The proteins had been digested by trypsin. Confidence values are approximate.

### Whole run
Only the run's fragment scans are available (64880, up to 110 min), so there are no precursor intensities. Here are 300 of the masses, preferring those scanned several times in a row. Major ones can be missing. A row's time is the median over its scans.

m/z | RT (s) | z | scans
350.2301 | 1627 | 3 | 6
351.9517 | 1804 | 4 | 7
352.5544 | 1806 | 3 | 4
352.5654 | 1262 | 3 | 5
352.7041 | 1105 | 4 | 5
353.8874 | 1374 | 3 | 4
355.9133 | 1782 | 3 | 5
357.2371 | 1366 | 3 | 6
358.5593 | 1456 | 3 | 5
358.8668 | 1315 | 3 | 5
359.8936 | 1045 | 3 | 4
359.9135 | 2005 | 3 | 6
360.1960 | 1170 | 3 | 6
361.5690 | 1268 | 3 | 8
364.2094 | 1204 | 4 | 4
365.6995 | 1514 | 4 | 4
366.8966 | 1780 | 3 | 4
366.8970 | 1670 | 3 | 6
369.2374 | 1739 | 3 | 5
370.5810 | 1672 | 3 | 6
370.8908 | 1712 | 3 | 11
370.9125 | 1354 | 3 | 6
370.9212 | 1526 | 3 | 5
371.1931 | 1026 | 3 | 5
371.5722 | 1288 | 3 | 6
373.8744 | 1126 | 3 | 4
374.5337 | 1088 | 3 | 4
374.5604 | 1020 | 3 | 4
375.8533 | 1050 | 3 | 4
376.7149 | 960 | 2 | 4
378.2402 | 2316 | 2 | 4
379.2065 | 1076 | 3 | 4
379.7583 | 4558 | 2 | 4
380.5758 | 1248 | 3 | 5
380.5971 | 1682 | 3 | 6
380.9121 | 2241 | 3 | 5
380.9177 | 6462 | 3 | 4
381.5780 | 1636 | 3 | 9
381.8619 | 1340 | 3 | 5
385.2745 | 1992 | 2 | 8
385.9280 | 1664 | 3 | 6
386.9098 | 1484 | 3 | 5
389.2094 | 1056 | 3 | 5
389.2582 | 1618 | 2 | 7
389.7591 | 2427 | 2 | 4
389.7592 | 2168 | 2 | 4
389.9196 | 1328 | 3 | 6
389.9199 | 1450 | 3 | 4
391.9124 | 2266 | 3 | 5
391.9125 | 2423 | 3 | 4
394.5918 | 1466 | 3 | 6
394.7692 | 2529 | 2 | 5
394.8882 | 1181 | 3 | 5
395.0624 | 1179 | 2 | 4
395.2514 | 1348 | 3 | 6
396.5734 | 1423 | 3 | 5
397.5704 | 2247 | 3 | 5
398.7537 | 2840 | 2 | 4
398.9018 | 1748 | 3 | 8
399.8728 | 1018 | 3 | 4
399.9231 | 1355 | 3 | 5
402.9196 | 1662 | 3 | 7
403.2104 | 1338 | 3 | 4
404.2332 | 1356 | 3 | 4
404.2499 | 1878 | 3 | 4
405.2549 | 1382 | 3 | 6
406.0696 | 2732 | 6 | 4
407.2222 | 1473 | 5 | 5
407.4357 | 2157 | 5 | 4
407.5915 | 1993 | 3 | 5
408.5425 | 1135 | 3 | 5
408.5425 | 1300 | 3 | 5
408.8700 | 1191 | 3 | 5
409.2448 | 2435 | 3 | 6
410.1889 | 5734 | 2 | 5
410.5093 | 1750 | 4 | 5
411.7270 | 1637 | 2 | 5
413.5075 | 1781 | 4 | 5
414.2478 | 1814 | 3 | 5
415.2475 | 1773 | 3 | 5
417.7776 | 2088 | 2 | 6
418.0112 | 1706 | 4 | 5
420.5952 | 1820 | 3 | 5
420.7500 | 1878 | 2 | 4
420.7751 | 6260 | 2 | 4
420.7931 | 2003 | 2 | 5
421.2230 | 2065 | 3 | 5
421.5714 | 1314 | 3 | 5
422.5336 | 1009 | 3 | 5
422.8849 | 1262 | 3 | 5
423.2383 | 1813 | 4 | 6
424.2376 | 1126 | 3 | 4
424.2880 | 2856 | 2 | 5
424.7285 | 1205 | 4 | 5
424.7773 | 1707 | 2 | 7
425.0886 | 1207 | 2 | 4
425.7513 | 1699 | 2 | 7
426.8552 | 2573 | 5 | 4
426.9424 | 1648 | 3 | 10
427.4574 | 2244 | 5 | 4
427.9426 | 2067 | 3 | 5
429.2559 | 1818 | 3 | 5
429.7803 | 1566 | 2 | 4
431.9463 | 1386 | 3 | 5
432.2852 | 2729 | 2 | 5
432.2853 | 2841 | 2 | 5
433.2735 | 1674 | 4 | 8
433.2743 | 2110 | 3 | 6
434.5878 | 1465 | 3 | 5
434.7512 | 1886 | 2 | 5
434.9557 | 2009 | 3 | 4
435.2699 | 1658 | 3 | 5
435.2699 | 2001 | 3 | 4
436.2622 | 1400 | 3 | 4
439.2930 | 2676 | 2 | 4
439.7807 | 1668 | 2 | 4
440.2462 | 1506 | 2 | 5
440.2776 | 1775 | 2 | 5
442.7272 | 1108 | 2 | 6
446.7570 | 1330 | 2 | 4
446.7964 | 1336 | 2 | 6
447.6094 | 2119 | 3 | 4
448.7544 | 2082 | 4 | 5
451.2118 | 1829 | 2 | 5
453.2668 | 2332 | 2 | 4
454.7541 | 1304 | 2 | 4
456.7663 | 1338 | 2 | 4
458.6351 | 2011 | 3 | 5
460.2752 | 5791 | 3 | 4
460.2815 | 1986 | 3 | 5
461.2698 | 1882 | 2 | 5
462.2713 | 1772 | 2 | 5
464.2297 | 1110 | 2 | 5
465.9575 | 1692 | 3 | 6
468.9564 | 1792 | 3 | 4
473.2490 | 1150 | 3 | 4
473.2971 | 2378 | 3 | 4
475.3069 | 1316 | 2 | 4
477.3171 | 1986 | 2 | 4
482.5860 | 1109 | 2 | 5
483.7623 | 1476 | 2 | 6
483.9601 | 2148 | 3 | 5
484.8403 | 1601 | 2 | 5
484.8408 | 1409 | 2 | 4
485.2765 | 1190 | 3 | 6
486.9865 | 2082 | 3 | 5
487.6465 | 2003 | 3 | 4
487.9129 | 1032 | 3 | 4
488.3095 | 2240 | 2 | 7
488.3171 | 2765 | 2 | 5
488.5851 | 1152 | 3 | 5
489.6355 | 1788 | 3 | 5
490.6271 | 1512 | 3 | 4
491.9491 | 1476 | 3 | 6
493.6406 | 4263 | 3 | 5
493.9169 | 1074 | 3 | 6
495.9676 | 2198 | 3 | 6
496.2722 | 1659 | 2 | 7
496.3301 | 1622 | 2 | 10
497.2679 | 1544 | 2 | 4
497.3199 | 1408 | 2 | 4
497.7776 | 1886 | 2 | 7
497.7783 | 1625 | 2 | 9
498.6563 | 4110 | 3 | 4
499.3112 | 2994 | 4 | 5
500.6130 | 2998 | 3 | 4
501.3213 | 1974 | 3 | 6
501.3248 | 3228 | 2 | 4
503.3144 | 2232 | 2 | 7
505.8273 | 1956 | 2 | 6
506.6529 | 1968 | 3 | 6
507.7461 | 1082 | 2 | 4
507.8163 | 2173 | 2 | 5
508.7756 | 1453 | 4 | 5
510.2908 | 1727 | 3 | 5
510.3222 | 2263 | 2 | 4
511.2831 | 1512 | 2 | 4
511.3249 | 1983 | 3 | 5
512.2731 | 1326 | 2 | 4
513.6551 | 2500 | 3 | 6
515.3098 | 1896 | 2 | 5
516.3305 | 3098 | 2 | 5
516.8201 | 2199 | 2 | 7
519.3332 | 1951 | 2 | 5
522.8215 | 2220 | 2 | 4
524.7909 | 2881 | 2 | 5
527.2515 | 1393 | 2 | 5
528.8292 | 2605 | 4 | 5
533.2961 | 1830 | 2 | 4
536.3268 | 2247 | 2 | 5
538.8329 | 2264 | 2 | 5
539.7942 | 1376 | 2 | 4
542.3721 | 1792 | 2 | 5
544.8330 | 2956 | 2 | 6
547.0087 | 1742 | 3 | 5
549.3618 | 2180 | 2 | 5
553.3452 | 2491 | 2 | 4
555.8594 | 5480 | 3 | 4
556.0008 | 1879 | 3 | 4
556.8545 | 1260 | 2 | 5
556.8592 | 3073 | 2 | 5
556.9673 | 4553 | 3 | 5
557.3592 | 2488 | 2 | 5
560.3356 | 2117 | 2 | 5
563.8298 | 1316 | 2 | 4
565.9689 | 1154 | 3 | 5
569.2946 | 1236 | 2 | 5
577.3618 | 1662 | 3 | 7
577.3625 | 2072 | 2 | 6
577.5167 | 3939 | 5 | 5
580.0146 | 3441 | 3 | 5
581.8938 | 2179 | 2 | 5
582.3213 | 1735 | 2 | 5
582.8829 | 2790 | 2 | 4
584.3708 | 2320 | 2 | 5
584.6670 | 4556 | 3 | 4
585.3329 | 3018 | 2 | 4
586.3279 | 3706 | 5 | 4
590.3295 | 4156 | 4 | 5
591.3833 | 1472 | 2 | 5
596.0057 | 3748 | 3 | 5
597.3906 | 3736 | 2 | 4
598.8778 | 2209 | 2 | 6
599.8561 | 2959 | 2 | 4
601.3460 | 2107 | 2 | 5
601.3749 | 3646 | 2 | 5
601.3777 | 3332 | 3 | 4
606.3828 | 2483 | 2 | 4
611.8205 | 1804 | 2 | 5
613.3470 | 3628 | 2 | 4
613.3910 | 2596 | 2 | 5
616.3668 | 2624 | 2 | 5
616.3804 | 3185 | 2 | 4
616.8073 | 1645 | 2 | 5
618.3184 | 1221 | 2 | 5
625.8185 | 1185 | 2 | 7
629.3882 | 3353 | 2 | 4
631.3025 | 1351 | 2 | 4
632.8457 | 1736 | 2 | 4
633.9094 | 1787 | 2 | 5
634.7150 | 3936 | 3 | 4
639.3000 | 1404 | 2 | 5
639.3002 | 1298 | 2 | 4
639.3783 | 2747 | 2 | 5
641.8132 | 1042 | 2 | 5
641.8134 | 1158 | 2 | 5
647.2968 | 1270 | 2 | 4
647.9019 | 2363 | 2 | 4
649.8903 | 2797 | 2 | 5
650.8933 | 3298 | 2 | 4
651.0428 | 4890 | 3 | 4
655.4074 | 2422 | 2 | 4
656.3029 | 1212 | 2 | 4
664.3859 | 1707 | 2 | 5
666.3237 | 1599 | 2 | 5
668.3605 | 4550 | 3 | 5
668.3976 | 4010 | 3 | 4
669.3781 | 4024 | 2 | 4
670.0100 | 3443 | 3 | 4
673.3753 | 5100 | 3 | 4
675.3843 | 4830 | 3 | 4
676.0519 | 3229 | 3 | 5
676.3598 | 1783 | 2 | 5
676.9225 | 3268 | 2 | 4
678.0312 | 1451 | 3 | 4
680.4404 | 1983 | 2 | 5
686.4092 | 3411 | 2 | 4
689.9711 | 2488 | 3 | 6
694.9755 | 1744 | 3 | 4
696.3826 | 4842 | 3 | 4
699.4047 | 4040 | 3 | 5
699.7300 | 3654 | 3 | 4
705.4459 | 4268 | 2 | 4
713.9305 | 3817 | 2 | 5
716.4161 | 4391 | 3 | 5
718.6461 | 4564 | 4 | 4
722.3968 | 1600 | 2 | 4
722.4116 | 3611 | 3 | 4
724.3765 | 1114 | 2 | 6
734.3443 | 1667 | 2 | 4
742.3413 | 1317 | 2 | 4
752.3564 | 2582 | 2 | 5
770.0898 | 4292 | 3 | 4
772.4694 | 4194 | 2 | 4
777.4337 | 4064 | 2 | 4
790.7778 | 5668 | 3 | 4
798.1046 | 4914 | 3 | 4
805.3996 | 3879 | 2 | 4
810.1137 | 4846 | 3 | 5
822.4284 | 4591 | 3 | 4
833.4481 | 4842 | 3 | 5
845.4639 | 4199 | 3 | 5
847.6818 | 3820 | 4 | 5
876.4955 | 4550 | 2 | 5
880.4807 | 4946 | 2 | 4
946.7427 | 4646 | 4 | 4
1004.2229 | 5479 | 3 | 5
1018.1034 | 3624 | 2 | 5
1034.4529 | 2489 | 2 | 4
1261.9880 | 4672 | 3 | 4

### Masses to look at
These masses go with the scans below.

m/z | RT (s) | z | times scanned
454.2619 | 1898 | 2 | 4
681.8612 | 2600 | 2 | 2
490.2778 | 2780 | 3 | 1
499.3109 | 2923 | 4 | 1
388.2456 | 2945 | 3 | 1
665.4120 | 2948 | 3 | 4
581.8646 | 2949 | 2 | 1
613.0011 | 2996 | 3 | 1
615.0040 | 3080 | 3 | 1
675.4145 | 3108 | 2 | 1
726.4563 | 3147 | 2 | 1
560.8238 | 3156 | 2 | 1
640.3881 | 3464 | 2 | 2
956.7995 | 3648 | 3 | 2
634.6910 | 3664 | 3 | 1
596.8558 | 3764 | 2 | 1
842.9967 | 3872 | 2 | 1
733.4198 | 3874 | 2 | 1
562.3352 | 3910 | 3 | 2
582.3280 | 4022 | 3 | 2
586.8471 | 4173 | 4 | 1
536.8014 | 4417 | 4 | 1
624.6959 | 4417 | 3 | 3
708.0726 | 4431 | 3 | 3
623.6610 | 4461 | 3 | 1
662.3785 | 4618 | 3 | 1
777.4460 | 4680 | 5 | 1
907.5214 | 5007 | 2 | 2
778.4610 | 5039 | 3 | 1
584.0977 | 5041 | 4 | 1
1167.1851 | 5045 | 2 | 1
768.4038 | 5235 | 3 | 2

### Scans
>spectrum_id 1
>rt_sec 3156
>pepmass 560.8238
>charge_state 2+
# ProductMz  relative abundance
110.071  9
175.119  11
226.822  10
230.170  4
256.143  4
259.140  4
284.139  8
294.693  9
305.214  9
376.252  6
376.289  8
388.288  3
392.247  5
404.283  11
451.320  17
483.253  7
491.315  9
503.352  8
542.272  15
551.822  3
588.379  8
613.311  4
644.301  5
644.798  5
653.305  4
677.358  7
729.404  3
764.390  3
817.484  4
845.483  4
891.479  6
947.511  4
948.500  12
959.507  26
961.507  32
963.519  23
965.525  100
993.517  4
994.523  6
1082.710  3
Likeliest peptide: (tmtpro)-SVAPWTR (75%)
Annotated peaks:
| m/z | ion |
|---|---|
| 175.119 | y1 |
| 259.140 | y2-NH3 |
| 305.214 | tag ion |
| 392.247 | b1 |
| 491.315 | b2 |
| 542.272 | y4-NH3 |
| 551.822 | prec-H2O++ |
| 613.311 | y5-NH3 |
| 729.404 | y6 |
| 817.484 | a5 |
| 845.483 | b5 |

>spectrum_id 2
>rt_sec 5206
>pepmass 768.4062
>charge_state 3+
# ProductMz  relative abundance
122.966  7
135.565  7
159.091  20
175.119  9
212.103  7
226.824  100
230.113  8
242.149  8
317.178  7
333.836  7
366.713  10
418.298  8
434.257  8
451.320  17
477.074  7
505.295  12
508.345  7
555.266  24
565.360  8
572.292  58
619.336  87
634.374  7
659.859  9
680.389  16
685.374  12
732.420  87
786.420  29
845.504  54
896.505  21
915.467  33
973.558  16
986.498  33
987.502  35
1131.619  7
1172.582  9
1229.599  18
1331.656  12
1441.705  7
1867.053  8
Likeliest peptide: (tmtpro)-EANLLQTGWAETLPNWR (99%)
Annotated peaks:
| m/z | ion |
|---|---|
| 159.091 | imm(W) |
| 175.119 | y1 |
| 212.103 | int. PN |
| 230.113 | int. QT |
| 242.149 | int. LQ |
| 434.257 | b1 |
| 505.295 | b2 |
| 555.266 | y4-NH3 |
| 572.292 | y4 |
| 619.336 | b3 |
| 685.374 | y5 |
| 732.420 | b4 |
| 786.420 | y6 |
| 845.504 | b5 |
| 915.467 | y7 |
| 973.558 | b6 |
| 986.498 | y8 |
| 987.502 | y8 iso1 |
| 1131.619 | b8 |
| 1172.582 | y9 |
| 1229.599 | y10 |
| 1441.705 | y12-NH3 |

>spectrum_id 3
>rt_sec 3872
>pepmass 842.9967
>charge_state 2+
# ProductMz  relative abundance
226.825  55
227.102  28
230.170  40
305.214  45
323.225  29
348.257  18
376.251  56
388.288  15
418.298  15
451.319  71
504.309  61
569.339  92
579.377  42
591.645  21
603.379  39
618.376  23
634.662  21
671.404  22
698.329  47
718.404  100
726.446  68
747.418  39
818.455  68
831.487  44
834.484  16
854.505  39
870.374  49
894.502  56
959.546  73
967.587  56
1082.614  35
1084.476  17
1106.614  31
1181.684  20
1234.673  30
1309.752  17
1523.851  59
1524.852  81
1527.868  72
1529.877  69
Likeliest peptide: (tmtpro)-AQVDLQFQK(tmtpro) (99%)
Annotated peaks:
| m/z | ion |
|---|---|
| 305.214 | tag ion |
| 348.257 | a1 |
| 376.251 | b1 |
| 451.319 | y1 |
| 504.309 | b2 |
| 579.377 | y2 |
| 603.379 | b3 |
| 718.404 | b4 |
| 726.446 | y3 |
| 831.487 | b5 |
| 834.484 | prec-NH3++ |
| 854.505 | y4 |
| 959.546 | b6 |
| 967.587 | y5 |
| 1082.614 | y6 |
| 1106.614 | b7 |
| 1181.684 | y7 |
| 1234.673 | b8 |
| 1309.752 | y8 |

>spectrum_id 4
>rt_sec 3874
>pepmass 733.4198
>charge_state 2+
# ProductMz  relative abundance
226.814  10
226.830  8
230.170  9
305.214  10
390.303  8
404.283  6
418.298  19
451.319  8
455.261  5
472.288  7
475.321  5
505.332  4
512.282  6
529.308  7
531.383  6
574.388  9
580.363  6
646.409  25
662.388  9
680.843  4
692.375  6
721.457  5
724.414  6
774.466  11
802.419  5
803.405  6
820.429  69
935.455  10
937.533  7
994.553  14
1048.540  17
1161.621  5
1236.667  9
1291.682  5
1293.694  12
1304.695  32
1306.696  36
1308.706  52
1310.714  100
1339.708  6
Likeliest peptide: (tmtpro)-LIDQYGPISR (99%)
Annotated peaks:
| m/z | ion |
|---|---|
| 305.214 | tag ion |
| 390.303 | a1 |
| 418.298 | b1 |
| 455.261 | y4-NH3 |
| 472.288 | y4 |
| 512.282 | y5-NH3 |
| 529.308 | y5 |
| 531.383 | b2 |
| 646.409 | b3 |
| 692.375 | y6 |
| 724.414 | prec-H2O++ |
| 774.466 | b4 |
| 802.419 | y7-H2O |
| 803.405 | y7-NH3 |
| 820.429 | y7 |
| 935.455 | y8 |
| 937.533 | b5 |
| 994.553 | b6 |
| 1048.540 | y9 |

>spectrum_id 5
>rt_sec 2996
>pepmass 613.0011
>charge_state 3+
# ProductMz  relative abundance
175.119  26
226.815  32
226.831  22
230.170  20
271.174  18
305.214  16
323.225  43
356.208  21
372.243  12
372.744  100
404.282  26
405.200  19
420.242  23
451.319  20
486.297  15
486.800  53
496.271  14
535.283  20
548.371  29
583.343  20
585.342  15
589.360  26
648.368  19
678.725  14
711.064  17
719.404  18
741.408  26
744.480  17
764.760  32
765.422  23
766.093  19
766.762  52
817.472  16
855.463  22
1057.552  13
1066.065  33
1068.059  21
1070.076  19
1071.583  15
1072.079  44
Likeliest peptide: (tmtpro)-VHTSFNQALTTTGR (90%)
Annotated peaks:
| m/z | ion |
|---|---|
| 175.119 | y1 |
| 271.174 | b2++ |
| 305.214 | tag ion |
| 356.208 | b4-H2O++ |
| 404.282 | b1 |
| 535.283 | y5 |
| 648.368 | y6 |
| 719.404 | y7 |

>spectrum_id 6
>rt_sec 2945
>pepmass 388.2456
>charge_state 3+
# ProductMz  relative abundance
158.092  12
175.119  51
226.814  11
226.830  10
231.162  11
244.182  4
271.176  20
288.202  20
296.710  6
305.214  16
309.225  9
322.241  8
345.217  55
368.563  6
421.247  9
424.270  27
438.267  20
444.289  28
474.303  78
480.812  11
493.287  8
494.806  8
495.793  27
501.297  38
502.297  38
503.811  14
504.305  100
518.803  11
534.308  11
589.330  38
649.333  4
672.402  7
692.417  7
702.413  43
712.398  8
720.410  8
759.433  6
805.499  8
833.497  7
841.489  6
Likeliest peptide: (tmtpro)-RLDSVLR (99%)
Annotated peaks:
| m/z | ion |
|---|---|
| 158.092 | y1-NH3 |
| 175.119 | y1 |
| 231.162 | b1++ |
| 271.176 | y2-NH3 |
| 288.202 | y2 |
| 305.214 | tag ion |
| 345.217 | b3++ |
| 438.267 | b5++ |
| 474.303 | y4 |
| 494.806 | b6++ |
| 589.330 | y5 |
| 672.402 | b3-NH3 |
| 702.413 | y6 |
| 759.433 | b4-NH3 |

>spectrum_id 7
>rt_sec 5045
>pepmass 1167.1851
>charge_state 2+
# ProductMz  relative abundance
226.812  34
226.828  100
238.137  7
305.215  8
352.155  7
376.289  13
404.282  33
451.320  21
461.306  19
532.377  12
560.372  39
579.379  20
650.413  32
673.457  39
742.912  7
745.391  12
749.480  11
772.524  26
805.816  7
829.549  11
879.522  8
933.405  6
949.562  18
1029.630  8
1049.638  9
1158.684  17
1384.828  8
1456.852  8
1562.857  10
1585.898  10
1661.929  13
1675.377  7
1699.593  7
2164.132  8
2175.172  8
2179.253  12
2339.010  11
Likeliest peptide: (tmtpro)-VGVIVGAEQQVAEVAQK(tmtpro) (99%)
Annotated peaks:
| m/z | ion |
|---|---|
| 305.215 | tag ion |
| 376.289 | a1 |
| 404.282 | b1 |
| 451.320 | y1 |
| 461.306 | b2 |
| 532.377 | a3 |
| 560.372 | b3 |
| 579.379 | y2 |
| 650.413 | y3 |
| 673.457 | b4 |
| 749.480 | y4 |
| 772.524 | b5 |
| 829.549 | b6 |
| 949.562 | y6 |
| 1029.630 | b8 |
| 1158.684 | prec-NH3++ |
| 1384.828 | b11 |

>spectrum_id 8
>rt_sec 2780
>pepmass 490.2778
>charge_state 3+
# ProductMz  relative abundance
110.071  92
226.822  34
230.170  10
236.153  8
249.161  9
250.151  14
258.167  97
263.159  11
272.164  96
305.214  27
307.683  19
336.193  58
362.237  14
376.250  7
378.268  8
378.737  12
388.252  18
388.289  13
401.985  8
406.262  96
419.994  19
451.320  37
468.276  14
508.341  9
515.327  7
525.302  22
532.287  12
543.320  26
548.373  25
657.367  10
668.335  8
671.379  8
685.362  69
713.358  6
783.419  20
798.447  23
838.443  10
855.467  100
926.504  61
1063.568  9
Likeliest peptide: (tmtpro)-THAGIEQAIS(-h2o)R (50%); alternatively (tmtpro)-THAGIE(-h2o)QAISR (30%)
Annotated peaks under the best match:
| m/z | ion |
|---|---|
| 110.071 | imm(H) |
| 263.159 | b2-H2O++ |
| 272.164 | b2++ |
| 305.214 | tag ion |
| 307.683 | b3++ |
| 336.193 | b4++ |
| 378.268 | a1 |
| 406.262 | b1 |
| 515.327 | a2 |
| 532.287 | y10++ |
| 543.320 | b2 |
| 668.335 | y6-NH3 |
| 671.379 | b4 |
| 685.362 | y6 |
| 798.447 | y7 |
| 838.443 | y8-NH3 |
| 855.467 | y8 |
| 926.504 | y9 |
| 1063.568 | y10 |

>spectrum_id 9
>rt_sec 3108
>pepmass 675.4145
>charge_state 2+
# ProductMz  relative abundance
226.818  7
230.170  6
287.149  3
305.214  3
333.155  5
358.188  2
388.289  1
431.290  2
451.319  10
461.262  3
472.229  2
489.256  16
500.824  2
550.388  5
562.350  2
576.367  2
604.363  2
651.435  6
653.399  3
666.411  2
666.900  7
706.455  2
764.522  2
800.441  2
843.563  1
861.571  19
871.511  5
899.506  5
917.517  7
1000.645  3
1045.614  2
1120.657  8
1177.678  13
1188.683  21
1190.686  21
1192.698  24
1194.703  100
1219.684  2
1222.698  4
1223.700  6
Likeliest peptide: NAFRPLTVK(tmtpro) (99%)
Annotated peaks:
| m/z | ion |
|---|---|
| 305.214 | tag ion |
| 333.155 | b3 |
| 431.290 | y5++ |
| 451.319 | y1 |
| 461.262 | a4 |
| 472.229 | b4-NH3 |
| 489.256 | b4 |
| 500.824 | y6-NH3++ |
| 550.388 | y2 |
| 651.435 | y3 |
| 666.411 | prec-H2O++ |
| 666.900 | prec-NH3++ |
| 764.522 | y4 |
| 800.441 | b7 |
| 843.563 | y5-H2O |
| 861.571 | y5 |
| 871.511 | a8 |
| 899.506 | b8 |
| 1000.645 | y6-NH3 |

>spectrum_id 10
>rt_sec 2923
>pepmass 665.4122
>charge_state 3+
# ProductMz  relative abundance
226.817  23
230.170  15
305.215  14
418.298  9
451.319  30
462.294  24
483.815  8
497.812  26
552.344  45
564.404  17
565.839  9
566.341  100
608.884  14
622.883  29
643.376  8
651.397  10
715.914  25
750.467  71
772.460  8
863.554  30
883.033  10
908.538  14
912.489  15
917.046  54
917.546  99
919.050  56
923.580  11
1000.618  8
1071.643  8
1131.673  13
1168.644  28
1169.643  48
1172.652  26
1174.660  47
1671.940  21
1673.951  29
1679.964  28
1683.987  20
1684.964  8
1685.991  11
Likeliest peptide: (tmtpro)-K(tmtpro)GEAHIGELK(tmtpro) (99%)
Annotated peaks:
| m/z | ion |
|---|---|
| 305.215 | tag ion |
| 451.319 | y1 |
| 462.294 | b3++ |
| 497.812 | b4++ |
| 564.404 | y2 |
| 566.341 | b5++ |
| 622.883 | b6++ |
| 651.397 | b7++ |
| 715.914 | b8++ |
| 750.467 | y4 |
| 772.460 | b9++ |
| 863.554 | y5 |
| 923.580 | b3 |
| 1000.618 | y6 |
| 1071.643 | y7 |
| 1131.673 | b5 |

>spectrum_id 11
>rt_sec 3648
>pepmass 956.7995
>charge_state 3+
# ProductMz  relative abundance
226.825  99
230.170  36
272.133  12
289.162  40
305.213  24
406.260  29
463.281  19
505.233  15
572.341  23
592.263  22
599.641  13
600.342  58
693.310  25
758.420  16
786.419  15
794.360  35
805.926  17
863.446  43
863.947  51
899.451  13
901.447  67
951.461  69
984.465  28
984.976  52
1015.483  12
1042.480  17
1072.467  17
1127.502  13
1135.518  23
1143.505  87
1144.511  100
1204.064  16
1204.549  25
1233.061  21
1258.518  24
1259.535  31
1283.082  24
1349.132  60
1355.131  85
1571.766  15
Likeliest peptide: (tmtpro)-TGHWDNYK(tmtpro)DAMFTTSSENR (99%)
Annotated peaks:
| m/z | ion |
|---|---|
| 272.133 | y2-NH3 |
| 289.162 | y2 |
| 305.213 | tag ion |
| 406.260 | b1 |
| 463.281 | b2 |
| 505.233 | y4 |
| 572.341 | a3 |
| 592.263 | y5 |
| 600.342 | b3 |
| 693.310 | y6 |
| 758.420 | a4 |
| 786.419 | b4 |
| 794.360 | y7 |
| 805.926 | b8++ |
| 863.446 | b9++ |
| 863.947 | b9++ iso1 |
| 901.447 | b5 |
| 984.465 | y14++ |
| 1015.483 | b6 |
| 1072.467 | y9 |
| 1143.505 | y10 |
| 1144.511 | y10 iso1 |
| 1258.518 | y11 |

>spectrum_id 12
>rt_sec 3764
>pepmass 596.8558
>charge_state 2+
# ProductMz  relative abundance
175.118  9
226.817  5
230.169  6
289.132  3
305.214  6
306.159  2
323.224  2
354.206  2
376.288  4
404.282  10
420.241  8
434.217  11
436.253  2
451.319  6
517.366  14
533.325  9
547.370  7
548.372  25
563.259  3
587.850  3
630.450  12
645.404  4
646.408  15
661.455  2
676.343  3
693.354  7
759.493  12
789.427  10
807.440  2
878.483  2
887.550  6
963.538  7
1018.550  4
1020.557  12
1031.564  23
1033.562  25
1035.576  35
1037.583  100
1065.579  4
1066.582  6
Likeliest peptide: (tmtpro)-VLIEQMR (99%)
Annotated peaks:
| m/z | ion |
|---|---|
| 175.118 | y1 |
| 289.132 | y2-NH3 |
| 305.214 | tag ion |
| 306.159 | y2 |
| 376.288 | a1 |
| 404.282 | b1 |
| 434.217 | y3 |
| 517.366 | b2 |
| 563.259 | y4 |
| 587.850 | prec-H2O++ |
| 630.450 | b3 |
| 676.343 | y5 |
| 759.493 | b4 |
| 789.427 | y6 |
| 887.550 | b5 |

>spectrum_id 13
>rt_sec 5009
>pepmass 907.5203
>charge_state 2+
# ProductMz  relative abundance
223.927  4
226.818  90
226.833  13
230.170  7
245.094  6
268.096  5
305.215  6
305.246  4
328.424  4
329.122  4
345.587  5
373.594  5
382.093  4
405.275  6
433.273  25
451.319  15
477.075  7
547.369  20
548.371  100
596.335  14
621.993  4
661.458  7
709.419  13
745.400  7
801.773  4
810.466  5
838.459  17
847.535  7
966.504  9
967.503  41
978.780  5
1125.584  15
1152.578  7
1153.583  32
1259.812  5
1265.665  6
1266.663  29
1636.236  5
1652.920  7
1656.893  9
Likeliest peptide: (tmtpro)-QYLEEWIPK(tmtpro) (99%)
Annotated peaks:
| m/z | ion |
|---|---|
| 305.215 | tag ion |
| 405.275 | a1 |
| 433.273 | b1 |
| 451.319 | y1 |
| 548.371 | y2 |
| 596.335 | b2 |
| 661.458 | y3 |
| 709.419 | b3 |
| 810.466 | a4 |
| 838.459 | b4 |
| 847.535 | y4 |
| 967.503 | b5 |
| 1125.584 | a6 |
| 1153.583 | b6 |
| 1266.663 | b7 |

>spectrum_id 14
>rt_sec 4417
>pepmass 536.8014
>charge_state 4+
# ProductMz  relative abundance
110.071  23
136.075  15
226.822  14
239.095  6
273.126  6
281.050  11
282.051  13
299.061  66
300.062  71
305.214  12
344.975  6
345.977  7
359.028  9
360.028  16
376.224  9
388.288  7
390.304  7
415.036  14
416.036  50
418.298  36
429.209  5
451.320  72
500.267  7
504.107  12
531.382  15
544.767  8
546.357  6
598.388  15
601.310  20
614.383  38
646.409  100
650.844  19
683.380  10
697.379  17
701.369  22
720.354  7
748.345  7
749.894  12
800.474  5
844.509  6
Likeliest peptide: (tmtpro)-LLDPTVIGEEHYK(tmtpro) with a sodium ion in place of a proton (+21.982 Da) (unlocalised) (90%)
Annotated peaks:
| m/z | ion |
|---|---|
| 110.071 | imm(H) |
| 136.075 | imm(Y) |
| 305.214 | tag ion |
| 376.224 | y3++ |
| 390.304 | a1 |
| 418.298 | b1 |
| 451.320 | y1 |
| 500.267 | y10+++ |
| 531.382 | b2 |
| 544.767 | y6++ |
| 601.310 | y7++ |
| 614.383 | y2 |
| 646.409 | b3 |
| 650.844 | y8++ |
| 701.369 | y9++ |
| 749.894 | y10++ |
| 844.509 | b5 |

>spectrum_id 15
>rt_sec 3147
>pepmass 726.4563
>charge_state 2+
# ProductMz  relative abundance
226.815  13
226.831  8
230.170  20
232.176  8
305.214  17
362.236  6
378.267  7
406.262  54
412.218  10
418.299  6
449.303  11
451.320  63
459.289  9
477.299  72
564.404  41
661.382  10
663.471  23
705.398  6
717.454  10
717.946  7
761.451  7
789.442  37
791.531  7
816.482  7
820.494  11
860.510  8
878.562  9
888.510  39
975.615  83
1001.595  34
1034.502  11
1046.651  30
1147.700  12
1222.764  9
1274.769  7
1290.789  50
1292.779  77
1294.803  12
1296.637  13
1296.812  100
Likeliest peptide: (tmtpro)-TAPSQVLK(tmtpro) (99%)
Annotated peaks:
| m/z | ion |
|---|---|
| 305.214 | tag ion |
| 378.267 | a1 |
| 406.262 | b1 |
| 412.218 | int. PSQV |
| 449.303 | a2 |
| 451.320 | y1 |
| 459.289 | b2-H2O |
| 477.299 | b2 |
| 564.404 | y2 |
| 661.382 | b4 |
| 663.471 | y3 |
| 717.454 | prec-H2O++ |
| 717.946 | prec-NH3++ |
| 761.451 | a5 |
| 789.442 | b5 |
| 791.531 | y4 |
| 860.510 | a6 |
| 878.562 | y5 |
| 888.510 | b6 |
| 975.615 | y6 |
| 1001.595 | b7 |
| 1046.651 | y7 |

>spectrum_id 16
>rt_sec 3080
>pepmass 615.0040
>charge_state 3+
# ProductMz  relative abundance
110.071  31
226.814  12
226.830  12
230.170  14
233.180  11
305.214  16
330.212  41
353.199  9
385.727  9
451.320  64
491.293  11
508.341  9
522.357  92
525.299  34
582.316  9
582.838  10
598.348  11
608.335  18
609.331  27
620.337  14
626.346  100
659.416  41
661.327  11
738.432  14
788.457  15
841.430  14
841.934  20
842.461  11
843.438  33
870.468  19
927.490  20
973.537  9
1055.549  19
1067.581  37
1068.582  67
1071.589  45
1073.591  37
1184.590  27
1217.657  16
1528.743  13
Likeliest peptide: (tmtpro)-GYTPFGQEHAK(tmtpro) (99%)
Annotated peaks:
| m/z | ion |
|---|---|
| 110.071 | imm(H) |
| 305.214 | tag ion |
| 330.212 | y3++ |
| 385.727 | y4-H2O++ |
| 451.320 | y1 |
| 522.357 | y2 |
| 525.299 | b2 |
| 598.348 | a3 |
| 608.335 | b3-H2O |
| 609.331 | y8++ |
| 626.346 | b3 |
| 659.416 | y3 |
| 661.327 | b9++ |
| 788.457 | y4 |
| 870.468 | b5 |
| 927.490 | b6 |
| 973.537 | y6 |
| 1055.549 | b7 |
| 1184.590 | b8 |
| 1217.657 | y8 |

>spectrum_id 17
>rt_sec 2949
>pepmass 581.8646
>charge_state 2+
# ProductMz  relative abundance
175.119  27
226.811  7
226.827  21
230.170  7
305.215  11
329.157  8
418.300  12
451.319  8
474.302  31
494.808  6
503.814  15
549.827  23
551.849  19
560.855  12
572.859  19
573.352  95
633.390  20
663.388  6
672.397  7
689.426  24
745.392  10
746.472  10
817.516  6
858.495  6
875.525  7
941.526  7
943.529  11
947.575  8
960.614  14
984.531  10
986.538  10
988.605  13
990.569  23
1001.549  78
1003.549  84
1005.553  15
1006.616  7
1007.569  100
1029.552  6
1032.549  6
Same neutral mass as scan 6, in a different charge state and at about the same time. Shared peaks include scan 6's b6++, y1 and y4.
Likeliest peptide: (tmtpro)-RLDSVLR (55%)
Annotated peaks:
| m/z | ion |
|---|---|
| 175.119 | y1 |
| 305.215 | tag ion |
| 474.302 | y4 |
| 494.808 | b6++ |
| 572.859 | prec-H2O++ |
| 573.352 | prec-NH3++ |
| 672.397 | b3-NH3 |
| 689.426 | b3 |
| 858.495 | b5-NH3 |
| 875.525 | b5 |
| 960.614 | a6 |
| 988.605 | b6 |

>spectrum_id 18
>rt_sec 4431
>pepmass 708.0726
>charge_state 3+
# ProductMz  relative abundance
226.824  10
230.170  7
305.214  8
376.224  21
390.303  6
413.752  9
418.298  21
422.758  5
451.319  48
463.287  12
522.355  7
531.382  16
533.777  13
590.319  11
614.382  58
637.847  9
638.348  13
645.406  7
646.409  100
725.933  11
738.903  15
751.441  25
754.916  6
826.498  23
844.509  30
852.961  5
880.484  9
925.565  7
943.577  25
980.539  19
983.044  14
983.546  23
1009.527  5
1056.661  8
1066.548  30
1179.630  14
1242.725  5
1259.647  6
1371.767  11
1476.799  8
Relative to scan 14, this peptide measures about 21.98 Da lighter. Recurring here: scan 14's b1, b2, b3, b5, y1, y2 and y3++. Shifted by that mass, divided by the ion's charge: that scan's y6++ to 533.777, y7++ to 590.319, y10++ to 738.903.
Likeliest peptide: (tmtpro)-LLDPTVIGEEHYK(tmtpro) (99%)
Annotated peaks:
| m/z | ion |
|---|---|
| 305.214 | tag ion |
| 376.224 | y3++ |
| 390.303 | a1 |
| 418.298 | b1 |
| 451.319 | y1 |
| 531.382 | b2 |
| 533.777 | y6++ |
| 590.319 | y7++ |
| 614.382 | y2 |
| 646.409 | b3 |
| 738.903 | y10++ |
| 751.441 | y3 |
| 754.916 | b11++ |
| 826.498 | b5-H2O |
| 844.509 | b5 |
| 852.961 | y12++ |
| 880.484 | y4 |
| 925.565 | b6-H2O |
| 943.577 | b6 |
| 1009.527 | y5 |
| 1056.661 | b7 |
| 1066.548 | y6 |
| 1179.630 | y7 |
| 1242.725 | b9 |
| 1371.767 | b10 |
| 1476.799 | y10 |

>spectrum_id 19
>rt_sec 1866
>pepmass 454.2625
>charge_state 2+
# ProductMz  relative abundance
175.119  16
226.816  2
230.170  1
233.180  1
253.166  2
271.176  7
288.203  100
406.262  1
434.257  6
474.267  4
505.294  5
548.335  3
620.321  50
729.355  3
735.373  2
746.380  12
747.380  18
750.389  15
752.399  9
Likeliest peptide: no reliable match

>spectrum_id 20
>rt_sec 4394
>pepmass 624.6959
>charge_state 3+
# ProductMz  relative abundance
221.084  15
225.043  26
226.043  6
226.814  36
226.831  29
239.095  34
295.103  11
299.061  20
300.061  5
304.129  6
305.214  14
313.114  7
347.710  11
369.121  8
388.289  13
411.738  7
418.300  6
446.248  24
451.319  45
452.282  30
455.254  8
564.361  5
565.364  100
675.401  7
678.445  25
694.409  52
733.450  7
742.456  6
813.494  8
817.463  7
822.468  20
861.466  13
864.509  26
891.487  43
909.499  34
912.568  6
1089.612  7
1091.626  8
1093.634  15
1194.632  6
Likeliest peptide: (tmtpro)-FIEQSVGELNK(tmtpro) (99%)
Annotated peaks:
| m/z | ion |
|---|---|
| 305.214 | tag ion |
| 451.319 | y1 |
| 452.282 | b1 |
| 565.364 | b2 |
| 678.445 | y3 |
| 694.409 | b3 |
| 822.468 | b4 |
| 864.509 | y5 |
| 891.487 | b5-H2O |
| 909.499 | b5 |
| 1194.632 | b8 |

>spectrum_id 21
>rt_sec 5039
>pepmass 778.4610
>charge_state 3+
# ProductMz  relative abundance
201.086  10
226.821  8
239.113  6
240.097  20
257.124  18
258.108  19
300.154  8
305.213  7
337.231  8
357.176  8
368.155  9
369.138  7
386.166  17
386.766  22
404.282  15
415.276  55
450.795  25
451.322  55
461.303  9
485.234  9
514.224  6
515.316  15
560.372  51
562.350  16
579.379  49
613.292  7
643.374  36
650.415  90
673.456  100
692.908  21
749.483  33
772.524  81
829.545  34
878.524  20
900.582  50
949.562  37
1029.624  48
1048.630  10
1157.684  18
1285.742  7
The same neutral mass as scan 7, at another charge and at about the same time. Shared peaks include scan 7's b5, b6, b8, y1, y2, y3, y4 and y6.
Likeliest peptide: (tmtpro)-VGVIVGAEQQVAEVAQK(tmtpro) (99%)
Annotated peaks:
| m/z | ion |
|---|---|
| 201.086 | int. AE |
| 240.097 | int. EQ-H2O |
| 257.124 | int. QQ |
| 258.108 | int. EQ |
| 300.154 | int. VAE |
| 305.213 | tag ion |
| 357.176 | int. VGAE |
| 368.155 | int. EQQ-H2O |
| 386.166 | int. EQQ |
| 404.282 | b1 |
| 451.322 | y1 |
| 461.303 | b2 |
| 485.234 | int. EQQV |
| 560.372 | b3 |
| 562.350 | y2-NH3 |
| 579.379 | y2 |
| 650.415 | y3 |
| 673.456 | b4 |
| 749.483 | y4 |
| 772.524 | b5 |
| 829.545 | b6 |
| 878.524 | y5 |
| 900.582 | b7 |
| 949.562 | y6 |
| 1029.624 | b8 |
| 1048.630 | y7 |
| 1157.684 | b9 |
| 1285.742 | b10 |

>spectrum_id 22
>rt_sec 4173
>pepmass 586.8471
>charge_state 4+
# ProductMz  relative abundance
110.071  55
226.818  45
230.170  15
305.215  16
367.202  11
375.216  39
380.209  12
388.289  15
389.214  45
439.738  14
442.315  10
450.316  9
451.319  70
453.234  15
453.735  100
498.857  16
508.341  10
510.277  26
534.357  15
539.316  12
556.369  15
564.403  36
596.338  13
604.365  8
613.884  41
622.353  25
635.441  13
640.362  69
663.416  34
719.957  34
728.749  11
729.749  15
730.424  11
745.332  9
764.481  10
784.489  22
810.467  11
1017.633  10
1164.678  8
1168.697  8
Likeliest peptide: (tmtpro)-FSTHELVDDLK(tmtpro)K(tmtpro) (99%)
Annotated peaks:
| m/z | ion |
|---|---|
| 110.071 | imm(H) |
| 305.215 | tag ion |
| 380.209 | b4-H2O++ |
| 389.214 | b4++ |
| 442.315 | y2++ |
| 451.319 | y1 |
| 453.735 | b5++ |
| 498.857 | y3++ |
| 510.277 | b6++ |
| 539.316 | b2 |
| 556.369 | y4++ |
| 613.884 | y5++ |
| 622.353 | b3-H2O |
| 640.362 | b3 |
| 663.416 | y6++ |
| 719.957 | y7++ |

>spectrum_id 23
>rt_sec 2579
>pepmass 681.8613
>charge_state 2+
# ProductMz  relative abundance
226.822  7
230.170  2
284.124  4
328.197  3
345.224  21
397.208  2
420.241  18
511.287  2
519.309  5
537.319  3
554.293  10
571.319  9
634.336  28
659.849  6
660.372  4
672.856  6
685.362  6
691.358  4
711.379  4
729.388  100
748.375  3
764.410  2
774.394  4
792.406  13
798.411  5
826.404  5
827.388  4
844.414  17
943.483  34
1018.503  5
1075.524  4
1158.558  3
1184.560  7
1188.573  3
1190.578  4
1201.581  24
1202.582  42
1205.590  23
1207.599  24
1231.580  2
Likeliest peptide: (tmtpro)-DVN(deam)GTPEGLR (99%)
Annotated peaks:
| m/z | ion |
|---|---|
| 284.124 | int. PEG |
| 328.197 | y3-NH3 |
| 345.224 | y3 |
| 397.208 | int. PEGL |
| 420.241 | b1 |
| 519.309 | b2 |
| 554.293 | y5-NH3 |
| 571.319 | y5 |
| 634.336 | b3 |
| 672.856 | prec-H2O++ |
| 691.358 | b4 |
| 711.379 | y7-H2O |
| 729.388 | y7 |
| 764.410 | a5 |
| 774.394 | b5-H2O |
| 792.406 | b5 |
| 826.404 | y8-H2O |
| 827.388 | y8-NH3 |
| 844.414 | y8 |
| 943.483 | y9 |
| 1018.503 | b7 |
| 1075.524 | b8 |

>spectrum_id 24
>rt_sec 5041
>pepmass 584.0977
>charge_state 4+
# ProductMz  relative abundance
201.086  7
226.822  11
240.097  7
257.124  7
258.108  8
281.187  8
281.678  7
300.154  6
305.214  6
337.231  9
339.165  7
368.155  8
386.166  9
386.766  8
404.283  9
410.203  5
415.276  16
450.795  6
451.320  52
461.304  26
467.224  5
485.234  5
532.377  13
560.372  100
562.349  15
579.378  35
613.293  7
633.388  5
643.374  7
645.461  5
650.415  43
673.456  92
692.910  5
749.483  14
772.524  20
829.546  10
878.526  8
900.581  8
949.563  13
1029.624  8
The same neutral mass as scan 21, at another charge and at about the same time. Recurring here: scan 21's b7, b8, y1, y2, y3, y4, y5 and y6.
Likeliest peptide: (tmtpro)-VGVIVGAEQQVAEVAQK(tmtpro) (99%)
Annotated peaks:
| m/z | ion |
|---|---|
| 201.086 | int. AE |
| 240.097 | int. EQ-H2O |
| 257.124 | int. QQ |
| 258.108 | int. EQ |
| 281.678 | y2-NH3++ |
| 300.154 | int. VAE |
| 305.214 | tag ion |
| 368.155 | int. EQQ-H2O |
| 386.166 | int. EQQ |
| 404.283 | b1 |
| 451.320 | y1 |
| 461.304 | b2 |
| 485.234 | int. EQQV |
| 532.377 | a3 |
| 560.372 | b3 |
| 562.349 | y2-NH3 |
| 579.378 | y2 |
| 633.388 | y3-NH3 |
| 645.461 | a4 |
| 650.415 | y3 |
| 673.456 | b4 |
| 749.483 | y4 |
| 772.524 | b5 |
| 829.546 | b6 |
| 878.526 | y5 |
| 900.581 | b7 |
| 949.563 | y6 |
| 1029.624 | b8 |

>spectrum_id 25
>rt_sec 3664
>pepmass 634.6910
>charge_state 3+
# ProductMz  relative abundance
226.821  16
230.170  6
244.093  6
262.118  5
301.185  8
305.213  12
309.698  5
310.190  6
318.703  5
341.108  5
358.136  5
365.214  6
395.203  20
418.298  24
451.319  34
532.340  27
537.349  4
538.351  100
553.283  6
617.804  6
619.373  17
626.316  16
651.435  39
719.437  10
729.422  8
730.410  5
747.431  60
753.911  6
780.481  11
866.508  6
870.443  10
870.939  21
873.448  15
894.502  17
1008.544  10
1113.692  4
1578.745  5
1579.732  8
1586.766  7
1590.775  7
Likeliest peptide: (tmtpro)-LNSQFNNEISK(tmtpro) (99%)
Annotated peaks:
| m/z | ion |
|---|---|
| 244.093 | int. NE |
| 262.118 | int. FN |
| 305.213 | tag ion |
| 358.136 | int. NNE |
| 418.298 | b1 |
| 451.319 | y1 |
| 532.340 | b2 |
| 538.351 | y2 |
| 619.373 | b3 |
| 651.435 | y3 |
| 719.437 | a4 |
| 729.422 | b4-H2O |
| 730.410 | b4-NH3 |
| 747.431 | b4 |
| 780.481 | y4 |
| 866.508 | a5 |
| 894.502 | b5 |
| 1008.544 | b6 |

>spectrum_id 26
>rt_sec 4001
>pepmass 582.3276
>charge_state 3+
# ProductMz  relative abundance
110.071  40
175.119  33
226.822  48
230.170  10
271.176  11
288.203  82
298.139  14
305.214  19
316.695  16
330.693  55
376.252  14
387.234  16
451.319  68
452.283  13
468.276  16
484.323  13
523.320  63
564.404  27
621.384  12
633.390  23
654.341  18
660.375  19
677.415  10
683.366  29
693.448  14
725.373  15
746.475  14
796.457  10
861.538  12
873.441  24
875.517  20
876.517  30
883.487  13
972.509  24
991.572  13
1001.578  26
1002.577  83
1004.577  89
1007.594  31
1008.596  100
Likeliest peptide: (tmtpro)-FAHLVENQVDLR (99%)
Annotated peaks:
| m/z | ion |
|---|---|
| 110.071 | imm(H) |
| 175.119 | y1 |
| 271.176 | y2-NH3 |
| 288.203 | y2 |
| 305.214 | tag ion |
| 330.693 | b3++ |
| 387.234 | b4++ |
| 452.283 | b1 |
| 523.320 | b2 |
| 660.375 | b3 |
| 873.441 | y7 |
| 972.509 | y8 |
| 1001.578 | b6 |
Probably mixed in: (tmtpro)-AYDAYSFHVLPR (3+, m/z 581.64): y4 484.323, y5 621.384, b3 654.341, b4 725.373

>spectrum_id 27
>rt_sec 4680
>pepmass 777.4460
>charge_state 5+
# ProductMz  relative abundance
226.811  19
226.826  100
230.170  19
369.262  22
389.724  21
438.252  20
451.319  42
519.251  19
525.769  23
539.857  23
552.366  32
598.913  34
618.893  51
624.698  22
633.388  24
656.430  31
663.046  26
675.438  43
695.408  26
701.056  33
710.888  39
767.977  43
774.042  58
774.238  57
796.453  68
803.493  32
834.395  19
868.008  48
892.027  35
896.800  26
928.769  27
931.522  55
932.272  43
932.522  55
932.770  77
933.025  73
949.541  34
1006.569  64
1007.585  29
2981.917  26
Likeliest peptide: (tmtpro)-K(tmtpro)VLESAIANAEHNDGADIDDLK(tmtpro)VTK(tmtpro) (99%)
Annotated peaks:
| m/z | ion |
|---|---|
| 369.262 | b1++ |
| 451.319 | y1 |
| 539.857 | b4++ |
| 552.366 | y2 |
| 598.913 | y5++ |
| 618.893 | b6++ |
| 624.698 | b12+++ |
| 656.430 | y6++ |
| 675.438 | b7++ |
| 701.056 | b14+++ |
| 767.977 | b9++ |
| 774.042 | prec-NH3^5 |
| 774.238 | prec-NH3^5 iso1 |
| 803.493 | b10++ |
| 868.008 | b11++ |
| 892.027 | y11++ |
| 949.541 | y12++ |
| 1006.569 | y13++ |
Probably mixed in: (tmtpro)-YLNTPIISAAM(ox)DTVTENR (3+, m/z 777.07): y4 519.251, b3 695.408, b4 796.453, y7 834.395

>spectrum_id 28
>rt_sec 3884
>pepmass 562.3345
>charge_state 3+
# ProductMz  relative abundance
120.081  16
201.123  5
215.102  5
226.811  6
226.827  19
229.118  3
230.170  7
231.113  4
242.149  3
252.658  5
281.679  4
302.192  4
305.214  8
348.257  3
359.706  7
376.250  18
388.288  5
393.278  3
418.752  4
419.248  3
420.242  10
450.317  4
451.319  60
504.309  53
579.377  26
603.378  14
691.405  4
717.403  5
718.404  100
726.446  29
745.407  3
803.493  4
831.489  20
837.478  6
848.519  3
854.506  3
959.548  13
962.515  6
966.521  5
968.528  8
Same neutral mass as scan 3, in a different charge state and at about the same time. The peaks in common include that scan's b3, b4, b5, b6, y1, y2, y3 and y4.
Likeliest peptide: (tmtpro)-AQVDLQFQK(tmtpro) (99%)
Annotated peaks:
| m/z | ion |
|---|---|
| 120.081 | imm(F) |
| 201.123 | int. DL-CO |
| 215.102 | int. VD |
| 229.118 | int. DL |
| 242.149 | int. LQ |
| 281.679 | y2-NH3++ |
| 305.214 | tag ion |
| 348.257 | a1 |
| 376.250 | b1 |
| 451.319 | y1 |
| 504.309 | b2 |
| 579.377 | y2 |
| 603.378 | b3 |
| 718.404 | b4 |
| 726.446 | y3 |
| 803.493 | a5 |
| 831.489 | b5 |
| 837.478 | y4-NH3 |
| 854.506 | y4 |
| 959.548 | b6 |

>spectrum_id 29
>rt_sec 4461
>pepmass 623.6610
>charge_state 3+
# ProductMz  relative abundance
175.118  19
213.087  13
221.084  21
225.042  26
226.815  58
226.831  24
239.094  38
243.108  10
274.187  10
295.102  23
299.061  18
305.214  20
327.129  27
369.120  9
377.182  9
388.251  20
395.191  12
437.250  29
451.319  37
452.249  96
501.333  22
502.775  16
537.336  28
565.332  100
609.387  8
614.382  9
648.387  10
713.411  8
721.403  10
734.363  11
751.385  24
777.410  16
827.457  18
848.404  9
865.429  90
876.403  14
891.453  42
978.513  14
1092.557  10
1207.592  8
Likeliest peptide: (tmtpro)-M(ox)LPDNINQWYVR (99%)
Annotated peaks:
| m/z | ion |
|---|---|
| 175.118 | y1 |
| 213.087 | int. PD |
| 243.108 | int. NQ |
| 274.187 | y2 |
| 305.214 | tag ion |
| 327.129 | int. PDN |
| 437.250 | y3 |
| 452.249 | b1 |
| 501.333 | b2-CH4SO |
| 537.336 | a2 |
| 565.332 | b2 |
| 713.411 | b4-CH4SO |
| 734.363 | y5-NH3 |
| 751.385 | y5 |
| 777.410 | b4 |
| 827.457 | b5-CH4SO |
| 848.404 | y6-NH3 |
| 865.429 | y6 |
| 891.453 | b5 |
| 978.513 | y7 |
| 1092.557 | y8 |
| 1207.592 | y9 |

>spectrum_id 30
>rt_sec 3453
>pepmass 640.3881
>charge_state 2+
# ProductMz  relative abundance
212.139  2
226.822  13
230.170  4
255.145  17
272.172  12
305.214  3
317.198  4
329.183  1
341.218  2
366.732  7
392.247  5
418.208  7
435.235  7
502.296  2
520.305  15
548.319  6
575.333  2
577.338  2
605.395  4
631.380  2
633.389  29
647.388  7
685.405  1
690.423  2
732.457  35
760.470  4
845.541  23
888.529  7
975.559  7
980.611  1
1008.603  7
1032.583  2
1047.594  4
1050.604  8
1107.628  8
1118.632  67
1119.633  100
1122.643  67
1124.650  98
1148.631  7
Likeliest peptide: (tmtpro)-SQIVIYPR (99%)
Annotated peaks:
| m/z | ion |
|---|---|
| 255.145 | y2-NH3 |
| 272.172 | y2 |
| 305.214 | tag ion |
| 341.218 | int. QIV |
| 392.247 | b1 |
| 418.208 | y3-NH3 |
| 435.235 | y3 |
| 502.296 | b2-H2O |
| 520.305 | b2 |
| 548.319 | y4 |
| 605.395 | a3 |
| 631.380 | prec-H2O++ |
| 633.389 | b3 |
| 647.388 | y5 |
| 732.457 | b4 |
| 760.470 | y6 |
| 845.541 | b5 |
| 888.529 | y7 |
| 980.611 | a6 |
| 1008.603 | b6 |

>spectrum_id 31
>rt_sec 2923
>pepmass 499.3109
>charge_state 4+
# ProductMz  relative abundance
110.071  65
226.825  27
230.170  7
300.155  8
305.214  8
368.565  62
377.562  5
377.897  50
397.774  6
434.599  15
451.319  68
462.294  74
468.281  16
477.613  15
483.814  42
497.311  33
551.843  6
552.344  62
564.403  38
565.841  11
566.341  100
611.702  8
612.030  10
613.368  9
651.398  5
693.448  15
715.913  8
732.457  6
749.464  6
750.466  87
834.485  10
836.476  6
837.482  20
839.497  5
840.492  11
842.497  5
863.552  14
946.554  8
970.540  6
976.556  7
Same neutral mass as scan 10, at another charge and at about the same time. Shared peaks include that scan's b3++, b5++, b7++, b8++, y1, y2, y4 and y5.
Likeliest peptide: (tmtpro)-K(tmtpro)GEAHIGELK(tmtpro) (99%)
Annotated peaks:
| m/z | ion |
|---|---|
| 110.071 | imm(H) |
| 300.155 | int. IGE |
| 305.214 | tag ion |
| 377.897 | b5+++ |
| 397.774 | b2++ |
| 434.599 | b7+++ |
| 451.319 | y1 |
| 462.294 | b3++ |
| 477.613 | b8+++ |
| 564.403 | y2 |
| 566.341 | b5++ |
| 651.398 | b7++ |
| 693.448 | y3 |
| 715.913 | b8++ |
| 732.457 | y4-H2O |
| 750.466 | y4 |
| 863.552 | y5 |

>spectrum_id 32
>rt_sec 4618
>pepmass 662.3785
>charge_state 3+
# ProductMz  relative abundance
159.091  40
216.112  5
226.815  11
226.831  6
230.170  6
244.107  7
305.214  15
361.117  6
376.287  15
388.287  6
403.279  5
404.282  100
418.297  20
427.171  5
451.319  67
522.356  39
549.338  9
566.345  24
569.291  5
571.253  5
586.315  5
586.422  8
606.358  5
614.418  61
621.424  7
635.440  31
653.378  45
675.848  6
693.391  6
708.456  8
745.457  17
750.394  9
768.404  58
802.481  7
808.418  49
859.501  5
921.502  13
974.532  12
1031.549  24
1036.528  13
Likeliest peptide: (tmtpro)-IMGSDIDTNVLAK(tmtpro) (99%)
Annotated peaks:
| m/z | ion |
|---|---|
| 305.214 | tag ion |
| 418.297 | b1 |
| 451.319 | y1 |
| 522.356 | y2 |
| 549.338 | b2 |
| 606.358 | b3 |
| 635.440 | y3 |
| 693.391 | b4 |
| 808.418 | b5 |
| 921.502 | b6 |
| 1036.528 | b7 |

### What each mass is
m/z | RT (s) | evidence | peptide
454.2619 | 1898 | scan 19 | no label
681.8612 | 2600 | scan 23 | (tmtpro)-DVN(deam)GTPEGLR
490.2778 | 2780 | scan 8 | (tmtpro)-THAGIEQAIS(-h2o)R (site uncertain)
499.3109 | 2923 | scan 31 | (tmtpro)-K(tmtpro)GEAHIGELK(tmtpro)
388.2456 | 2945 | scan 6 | (tmtpro)-RLDSVLR
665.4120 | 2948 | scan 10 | (tmtpro)-K(tmtpro)GEAHIGELK(tmtpro)
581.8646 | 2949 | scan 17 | (tmtpro)-RLDSVLR (uncertain)
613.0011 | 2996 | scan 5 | (tmtpro)-VHTSFNQALTTTGR
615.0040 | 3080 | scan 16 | (tmtpro)-GYTPFGQEHAK(tmtpro)
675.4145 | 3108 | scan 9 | NAFRPLTVK(tmtpro)
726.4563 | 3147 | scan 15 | (tmtpro)-TAPSQVLK(tmtpro)
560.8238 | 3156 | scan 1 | (tmtpro)-SVAPWTR (uncertain)
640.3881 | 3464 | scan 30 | (tmtpro)-SQIVIYPR
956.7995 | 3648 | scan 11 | (tmtpro)-TGHWDNYK(tmtpro)DAMFTTSSENR
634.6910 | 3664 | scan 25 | (tmtpro)-LNSQFNNEISK(tmtpro)
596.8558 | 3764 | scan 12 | (tmtpro)-VLIEQMR
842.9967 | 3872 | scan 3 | (tmtpro)-AQVDLQFQK(tmtpro)
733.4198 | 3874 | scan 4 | (tmtpro)-LIDQYGPISR
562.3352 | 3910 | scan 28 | (tmtpro)-AQVDLQFQK(tmtpro)
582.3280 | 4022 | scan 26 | (tmtpro)-FAHLVENQVDLR
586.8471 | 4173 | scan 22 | (tmtpro)-FSTHELVDDLK(tmtpro)K(tmtpro)
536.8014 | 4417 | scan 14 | (tmtpro)-LLDPTVIGEEHYK(tmtpro) plus a sodium ion in place of a proton (+21.982 Da), site not determined
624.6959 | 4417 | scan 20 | (tmtpro)-FIEQSVGELNK(tmtpro)
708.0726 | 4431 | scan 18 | (tmtpro)-LLDPTVIGEEHYK(tmtpro)
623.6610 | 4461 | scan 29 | (tmtpro)-M(ox)LPDNINQWYVR
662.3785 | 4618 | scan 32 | (tmtpro)-IMGSDIDTNVLAK(tmtpro)
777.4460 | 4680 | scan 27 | (tmtpro)-K(tmtpro)VLESAIANAEHNDGADIDDLK(tmtpro)VTK(tmtpro)
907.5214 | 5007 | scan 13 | (tmtpro)-QYLEEWIPK(tmtpro)
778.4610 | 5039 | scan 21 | (tmtpro)-VGVIVGAEQQVAEVAQK(tmtpro)
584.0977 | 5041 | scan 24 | (tmtpro)-VGVIVGAEQQVAEVAQK(tmtpro)
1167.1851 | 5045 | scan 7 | (tmtpro)-VGVIVGAEQQVAEVAQK(tmtpro)
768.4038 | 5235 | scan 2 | (tmtpro)-EANLLQTGWAETLPNWR